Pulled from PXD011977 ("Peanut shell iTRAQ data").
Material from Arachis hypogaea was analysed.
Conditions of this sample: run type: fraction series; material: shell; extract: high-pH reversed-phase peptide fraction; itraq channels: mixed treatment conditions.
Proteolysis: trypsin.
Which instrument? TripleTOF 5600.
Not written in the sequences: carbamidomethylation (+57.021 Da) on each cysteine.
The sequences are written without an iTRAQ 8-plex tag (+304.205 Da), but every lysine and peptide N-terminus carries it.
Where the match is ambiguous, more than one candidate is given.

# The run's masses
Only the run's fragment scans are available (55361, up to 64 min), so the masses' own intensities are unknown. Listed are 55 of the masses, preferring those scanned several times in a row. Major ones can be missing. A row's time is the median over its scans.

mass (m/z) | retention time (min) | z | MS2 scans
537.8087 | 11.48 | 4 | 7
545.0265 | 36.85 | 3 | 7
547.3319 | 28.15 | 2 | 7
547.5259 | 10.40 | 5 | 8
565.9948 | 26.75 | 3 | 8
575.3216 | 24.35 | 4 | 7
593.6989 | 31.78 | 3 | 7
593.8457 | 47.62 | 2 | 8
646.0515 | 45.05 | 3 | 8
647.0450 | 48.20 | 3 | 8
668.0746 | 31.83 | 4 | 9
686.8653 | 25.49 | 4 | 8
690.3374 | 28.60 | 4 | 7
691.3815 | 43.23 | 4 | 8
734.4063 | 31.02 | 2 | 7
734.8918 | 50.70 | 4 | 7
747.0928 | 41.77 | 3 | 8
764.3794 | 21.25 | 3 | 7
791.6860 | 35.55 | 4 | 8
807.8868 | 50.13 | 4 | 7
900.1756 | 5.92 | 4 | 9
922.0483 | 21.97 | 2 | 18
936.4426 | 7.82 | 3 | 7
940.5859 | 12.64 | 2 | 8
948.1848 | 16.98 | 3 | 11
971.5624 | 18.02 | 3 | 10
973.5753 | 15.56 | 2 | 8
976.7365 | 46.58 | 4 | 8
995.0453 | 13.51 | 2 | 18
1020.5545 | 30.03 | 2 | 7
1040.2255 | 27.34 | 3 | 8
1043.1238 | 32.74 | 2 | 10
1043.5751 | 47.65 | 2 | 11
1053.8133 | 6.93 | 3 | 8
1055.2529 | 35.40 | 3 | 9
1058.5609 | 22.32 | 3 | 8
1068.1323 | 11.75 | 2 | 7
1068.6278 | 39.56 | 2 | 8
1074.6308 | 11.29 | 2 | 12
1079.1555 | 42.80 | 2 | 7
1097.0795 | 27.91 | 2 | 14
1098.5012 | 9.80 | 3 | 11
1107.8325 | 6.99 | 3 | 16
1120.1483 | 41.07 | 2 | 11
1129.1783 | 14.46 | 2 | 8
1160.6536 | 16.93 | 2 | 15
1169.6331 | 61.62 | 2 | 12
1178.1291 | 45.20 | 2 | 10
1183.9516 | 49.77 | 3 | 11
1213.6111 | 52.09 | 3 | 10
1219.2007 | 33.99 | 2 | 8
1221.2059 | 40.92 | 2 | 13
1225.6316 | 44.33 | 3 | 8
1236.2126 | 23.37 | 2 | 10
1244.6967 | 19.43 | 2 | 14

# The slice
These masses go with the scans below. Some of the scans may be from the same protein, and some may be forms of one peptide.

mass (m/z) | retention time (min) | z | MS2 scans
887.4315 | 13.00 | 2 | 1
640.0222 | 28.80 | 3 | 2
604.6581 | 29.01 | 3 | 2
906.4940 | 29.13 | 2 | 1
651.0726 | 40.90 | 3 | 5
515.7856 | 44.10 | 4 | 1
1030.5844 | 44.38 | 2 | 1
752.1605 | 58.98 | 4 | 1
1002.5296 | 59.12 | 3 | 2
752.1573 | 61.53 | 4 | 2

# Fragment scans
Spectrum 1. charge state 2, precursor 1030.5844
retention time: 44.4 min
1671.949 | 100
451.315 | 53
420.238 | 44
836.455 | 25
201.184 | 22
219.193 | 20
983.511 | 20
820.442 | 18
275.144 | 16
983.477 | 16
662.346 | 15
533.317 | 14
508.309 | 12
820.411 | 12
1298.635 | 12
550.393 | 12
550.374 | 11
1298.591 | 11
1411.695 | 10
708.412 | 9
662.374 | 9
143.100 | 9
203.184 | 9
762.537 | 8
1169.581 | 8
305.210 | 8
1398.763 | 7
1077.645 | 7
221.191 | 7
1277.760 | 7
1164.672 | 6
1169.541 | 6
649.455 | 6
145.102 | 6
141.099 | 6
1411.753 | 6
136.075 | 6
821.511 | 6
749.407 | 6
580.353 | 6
ID: DIESAYWELVVK, probability 0.99
Peak annotations: 451.315 y1; 550.393 y2; 649.455 y3; 762.537 y4; 1077.645 y6; 420.238 b1; 533.317 b2; 662.374 b3; 749.407 b4; 820.442 b5; 983.511 b6; 1169.581 b7; 1298.635 b8; 1411.695 b9; 136.075 immonium Y

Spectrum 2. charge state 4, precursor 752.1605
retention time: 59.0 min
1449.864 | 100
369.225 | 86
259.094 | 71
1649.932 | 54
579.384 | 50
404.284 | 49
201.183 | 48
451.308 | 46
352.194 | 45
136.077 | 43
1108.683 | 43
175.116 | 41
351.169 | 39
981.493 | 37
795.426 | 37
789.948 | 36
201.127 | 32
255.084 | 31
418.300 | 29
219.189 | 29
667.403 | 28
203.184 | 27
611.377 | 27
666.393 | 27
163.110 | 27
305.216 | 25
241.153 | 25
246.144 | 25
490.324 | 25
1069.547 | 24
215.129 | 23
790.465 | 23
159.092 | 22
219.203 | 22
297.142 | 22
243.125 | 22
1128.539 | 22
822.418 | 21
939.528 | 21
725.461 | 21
ID: KIEELLDEAVEFADESPLPPR, probability 0.99
Peak annotations: 175.116 y1; 369.225 y3; 666.393 y6; 795.426 y7; 981.493 y9; 1128.539 y10; 490.324 b3 2+; 1108.683 b4; 611.377 b5 2+; 1449.864 b7; 789.948 b8 2+; 1649.932 b9; 939.528 b11 2+; 352.194 y3-NH3

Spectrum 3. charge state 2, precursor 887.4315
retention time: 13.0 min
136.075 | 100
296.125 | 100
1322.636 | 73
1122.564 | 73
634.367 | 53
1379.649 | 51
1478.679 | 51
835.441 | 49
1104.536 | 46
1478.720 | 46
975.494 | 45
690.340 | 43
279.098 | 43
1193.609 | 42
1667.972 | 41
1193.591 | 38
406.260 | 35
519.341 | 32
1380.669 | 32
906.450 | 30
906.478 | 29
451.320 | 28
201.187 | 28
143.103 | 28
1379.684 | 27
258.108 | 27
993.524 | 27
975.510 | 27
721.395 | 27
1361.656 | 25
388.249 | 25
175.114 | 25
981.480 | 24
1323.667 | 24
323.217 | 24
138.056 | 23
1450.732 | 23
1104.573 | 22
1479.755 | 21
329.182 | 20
ID: TIDSNASEAEGVYN, probability 0.99
Peak annotations: 296.125 y2; 406.260 b1; 519.341 b2; 634.367 b3; 721.395 b4; 835.441 b5; 906.478 b6; 993.524 b7; 1122.564 b8; 1193.591 b9; 1322.636 b10; 1379.649 b11; 1478.720 b12; 279.098 y2-NH3; 975.510 b7-H2O; 1104.536 b8-H2O; 1361.656 b11-H2O; 1450.732 a12; 258.108 AEG internal; 136.075 immonium Y

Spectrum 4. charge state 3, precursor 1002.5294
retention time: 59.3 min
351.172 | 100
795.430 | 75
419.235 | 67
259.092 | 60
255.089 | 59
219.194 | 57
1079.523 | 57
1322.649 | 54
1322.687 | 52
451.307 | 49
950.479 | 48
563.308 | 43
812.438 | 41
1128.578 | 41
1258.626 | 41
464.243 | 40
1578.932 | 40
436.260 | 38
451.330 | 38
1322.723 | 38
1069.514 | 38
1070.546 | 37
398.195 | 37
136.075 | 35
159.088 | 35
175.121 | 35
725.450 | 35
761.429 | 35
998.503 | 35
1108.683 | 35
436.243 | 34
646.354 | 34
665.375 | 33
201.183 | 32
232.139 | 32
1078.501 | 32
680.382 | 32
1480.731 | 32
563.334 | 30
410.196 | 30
The same neutral mass as scan 2, in a different charge state and at about the same time. The peaks in common include scan 2's b4, y1 and y7.
ID: KIEELLDEAVEFADESPLPPR, probability 0.90
Peak annotations: 175.121 y1; 795.430 y7; 1128.578 y10; 1108.683 b4; 725.450 b7 2+; 1578.932 b8; 1069.514 y19-H2O 2+

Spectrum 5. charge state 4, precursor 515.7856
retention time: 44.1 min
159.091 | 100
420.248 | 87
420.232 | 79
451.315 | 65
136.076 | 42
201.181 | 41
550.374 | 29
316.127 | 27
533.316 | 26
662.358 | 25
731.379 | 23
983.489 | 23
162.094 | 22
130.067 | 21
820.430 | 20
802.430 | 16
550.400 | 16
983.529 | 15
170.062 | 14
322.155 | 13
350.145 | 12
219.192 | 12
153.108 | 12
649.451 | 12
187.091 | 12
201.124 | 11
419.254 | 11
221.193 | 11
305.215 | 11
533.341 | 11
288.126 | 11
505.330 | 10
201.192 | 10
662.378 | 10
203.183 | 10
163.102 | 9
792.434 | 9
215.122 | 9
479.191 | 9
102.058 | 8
Same neutral mass as scan 1, at another charge and at about the same time. Shared peaks include that scan's b1, b2, b3, b5, b6, y1 and y3.
ID: DIESAYWELVVK, probability 0.99
Peak annotations: 451.315 y1; 550.374 y2; 649.451 y3; 420.232 b1; 533.316 b2; 662.358 b3; 820.430 b5; 983.489 b6; 731.379 b4-H2O; 802.430 b5-H2O; 505.330 a2; 792.434 a5; 316.127 WE internal; 350.145 YW internal; 479.191 YWE internal; 136.076 immonium Y; 159.091 immonium W

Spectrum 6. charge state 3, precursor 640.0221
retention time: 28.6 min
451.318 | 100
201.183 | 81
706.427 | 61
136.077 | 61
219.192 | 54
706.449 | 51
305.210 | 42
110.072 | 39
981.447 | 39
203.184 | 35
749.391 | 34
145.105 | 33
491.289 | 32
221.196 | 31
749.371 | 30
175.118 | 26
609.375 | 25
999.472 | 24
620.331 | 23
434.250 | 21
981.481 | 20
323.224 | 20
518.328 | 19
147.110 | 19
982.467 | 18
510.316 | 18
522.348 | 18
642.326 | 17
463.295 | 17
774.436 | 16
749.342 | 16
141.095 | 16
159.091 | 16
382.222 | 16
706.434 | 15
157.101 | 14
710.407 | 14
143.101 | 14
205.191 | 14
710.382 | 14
ID: WEEYSLVPSAK isolated at M+1, probability 0.99
Peak annotations: 451.318 y1; 522.348 y2; 609.375 y3; 706.434 y4; 491.289 b1; 620.331 b2; 749.371 b3; 999.472 b5; 981.447 b5-H2O; 463.295 a1; 136.077 immonium Y; 159.091 immonium W; 305.210 tag ion

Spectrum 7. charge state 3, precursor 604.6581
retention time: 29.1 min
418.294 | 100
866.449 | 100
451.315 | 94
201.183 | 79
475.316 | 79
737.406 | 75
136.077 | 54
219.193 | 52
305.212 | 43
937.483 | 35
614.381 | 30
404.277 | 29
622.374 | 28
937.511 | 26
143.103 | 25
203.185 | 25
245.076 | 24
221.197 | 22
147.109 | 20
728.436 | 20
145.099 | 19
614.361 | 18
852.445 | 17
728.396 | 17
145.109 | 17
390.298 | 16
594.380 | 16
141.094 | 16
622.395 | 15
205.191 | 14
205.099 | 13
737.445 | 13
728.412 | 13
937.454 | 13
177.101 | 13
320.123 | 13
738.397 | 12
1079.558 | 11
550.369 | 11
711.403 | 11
ID: LGFDEAFNYK, probability 0.99
Peak annotations: 451.315 y1; 614.381 y2; 728.436 y3; 418.294 b1; 475.316 b2; 622.395 b3; 737.406 b4; 866.449 b5; 937.483 b6; 711.403 y3-NH3; 390.298 a1; 594.380 a3; 245.076 DE internal; 320.123 GFD internal; 136.077 immonium Y; 305.212 tag ion

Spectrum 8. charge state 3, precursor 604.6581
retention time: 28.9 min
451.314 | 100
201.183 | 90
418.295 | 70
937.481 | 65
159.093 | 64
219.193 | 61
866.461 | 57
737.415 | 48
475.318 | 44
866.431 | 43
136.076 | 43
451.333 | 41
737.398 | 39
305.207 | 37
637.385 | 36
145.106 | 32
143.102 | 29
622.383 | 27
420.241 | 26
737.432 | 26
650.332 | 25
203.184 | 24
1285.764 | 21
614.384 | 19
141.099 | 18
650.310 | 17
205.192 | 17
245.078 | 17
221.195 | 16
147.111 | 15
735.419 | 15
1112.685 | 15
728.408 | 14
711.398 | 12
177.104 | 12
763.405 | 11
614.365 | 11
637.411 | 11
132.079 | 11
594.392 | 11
The same precursor as scan 7 and at about the same time. The peaks in common include scan 7's b1, b2, b3, b4, b5, b6, y1 and y2.
ID: LGFDEAFNYK, probability 0.99
Peak annotations: 451.314 y1; 614.384 y2; 418.295 b1; 475.318 b2; 622.383 b3; 737.415 b4; 866.461 b5; 937.481 b6; 711.398 y3-NH3; 594.392 a3; 136.076 immonium Y

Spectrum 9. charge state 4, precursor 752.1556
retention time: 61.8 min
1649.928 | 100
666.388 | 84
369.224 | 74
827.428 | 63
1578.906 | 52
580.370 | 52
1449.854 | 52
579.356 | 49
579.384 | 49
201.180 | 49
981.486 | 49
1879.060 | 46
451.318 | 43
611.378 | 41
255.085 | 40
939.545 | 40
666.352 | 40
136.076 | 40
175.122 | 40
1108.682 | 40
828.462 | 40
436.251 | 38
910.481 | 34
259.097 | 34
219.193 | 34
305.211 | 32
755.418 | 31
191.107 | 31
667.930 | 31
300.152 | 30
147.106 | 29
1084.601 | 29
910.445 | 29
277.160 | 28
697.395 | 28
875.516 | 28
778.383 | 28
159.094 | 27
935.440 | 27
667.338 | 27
Same precursor as scan 2, but 3 min later. The peaks in common include that scan's b5 2+, b7, b9, b11 2+, y1, y3, y6 and y9.
ID: KIEELLDEAVEFADESPLPPR, probability 0.99
Peak annotations: 175.122 y1; 369.224 y3; 579.356 y5; 666.388 y6; 910.445 y8; 981.486 y9; 1108.682 b4; 611.378 b5 2+; 667.930 b6 2+; 1449.854 b7; 1578.906 b8; 1649.928 b9; 939.545 b11 2+; 300.152 EAV internal; 305.211 tag ion

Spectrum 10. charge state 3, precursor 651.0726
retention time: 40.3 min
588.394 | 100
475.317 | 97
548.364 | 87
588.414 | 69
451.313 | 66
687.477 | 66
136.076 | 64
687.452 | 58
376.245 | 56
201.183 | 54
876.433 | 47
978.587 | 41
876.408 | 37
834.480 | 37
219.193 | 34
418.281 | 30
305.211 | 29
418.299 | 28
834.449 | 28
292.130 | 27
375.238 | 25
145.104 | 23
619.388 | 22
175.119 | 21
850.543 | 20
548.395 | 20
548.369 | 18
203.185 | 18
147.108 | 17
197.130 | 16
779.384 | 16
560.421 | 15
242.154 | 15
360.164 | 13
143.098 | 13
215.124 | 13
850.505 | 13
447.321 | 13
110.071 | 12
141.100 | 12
ID: IGLVYQIQIAPK, probability 0.99
Peak annotations: 451.313 y1; 548.369 y2; 418.299 b1; 475.317 b2; 588.394 b3; 687.477 b4; 850.543 b5; 978.587 b6; 447.321 a2; 136.076 immonium Y; 305.211 tag ion

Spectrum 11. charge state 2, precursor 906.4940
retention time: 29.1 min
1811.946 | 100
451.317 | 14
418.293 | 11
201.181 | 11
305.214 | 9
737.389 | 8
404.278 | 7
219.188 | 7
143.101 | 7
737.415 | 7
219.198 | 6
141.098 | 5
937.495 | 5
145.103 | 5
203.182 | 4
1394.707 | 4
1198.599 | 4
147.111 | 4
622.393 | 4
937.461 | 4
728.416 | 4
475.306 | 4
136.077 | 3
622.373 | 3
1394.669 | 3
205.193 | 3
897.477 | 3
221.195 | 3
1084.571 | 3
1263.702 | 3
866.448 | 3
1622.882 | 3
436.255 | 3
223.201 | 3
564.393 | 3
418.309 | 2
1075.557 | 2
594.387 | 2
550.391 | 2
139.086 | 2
The same neutral mass as scan 7, at another charge and at about the same time. Shared peaks include scan 7's b1, b3, b4, b5, b6 and y1.
ID: LGFDEAFNYK, probability 0.99
Peak annotations: 451.317 y1; 728.416 y3; 1075.557 y6; 1394.707 y9; 418.293 b1; 622.393 b3; 737.415 b4; 866.448 b5; 937.495 b6; 1084.571 b7; 1198.599 b8; 594.387 a3; 897.477 precursor-H2O 2+; 136.077 immonium Y; 305.214 tag ion

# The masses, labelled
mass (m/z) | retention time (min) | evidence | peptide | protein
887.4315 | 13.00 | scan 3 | TIDSNASEAEGVYN | Uncharacterized protein (A0A445D9V9)
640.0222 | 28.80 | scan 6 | WEEYSLVPSAK isolated at M+1 | a variant or close relative of 2-alkenal reductase (NADP(+)-dependent) (A0A444XES3)
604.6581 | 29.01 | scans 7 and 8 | LGFDEAFNYK | a variant or close relative of 2-alkenal reductase (NADP(+)-dependent) (A0A444XES3)
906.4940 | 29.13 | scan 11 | LGFDEAFNYK | a variant or close relative of 2-alkenal reductase (NADP(+)-dependent) (A0A444XES3)
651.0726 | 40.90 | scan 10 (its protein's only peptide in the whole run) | IGLVYQIQIAPK | SCP2 domain-containing protein (A0A444YWH7) (rests on one peptide)
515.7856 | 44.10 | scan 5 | DIESAYWELVVK | Uncharacterized protein (A0A445D9V9)
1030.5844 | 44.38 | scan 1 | DIESAYWELVVK | Uncharacterized protein (A0A445D9V9)
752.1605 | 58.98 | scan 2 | KIEELLDEAVEFADESPLPPR | Pyruvate dehydrogenase E1 component subunit alpha (A0A445ACP5)
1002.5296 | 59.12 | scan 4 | KIEELLDEAVEFADESPLPPR | Pyruvate dehydrogenase E1 component subunit alpha (A0A445ACP5)
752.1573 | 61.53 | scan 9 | KIEELLDEAVEFADESPLPPR | Pyruvate dehydrogenase E1 component subunit alpha (A0A445ACP5)

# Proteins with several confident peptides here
- Scans 1, 3 and 5: 2 peptides of Uncharacterized protein (Ahy_A04g017076, A0A445D9V9). These scans cover residues 140-151 and 377-390 of its 436 residues.
- Scans 6, 7, 8 and 11: 2 peptides of 2-alkenal reductase (NADP(+)-dependent) (Ahy_B09g095472, A0A444XES3) or of its close relatives.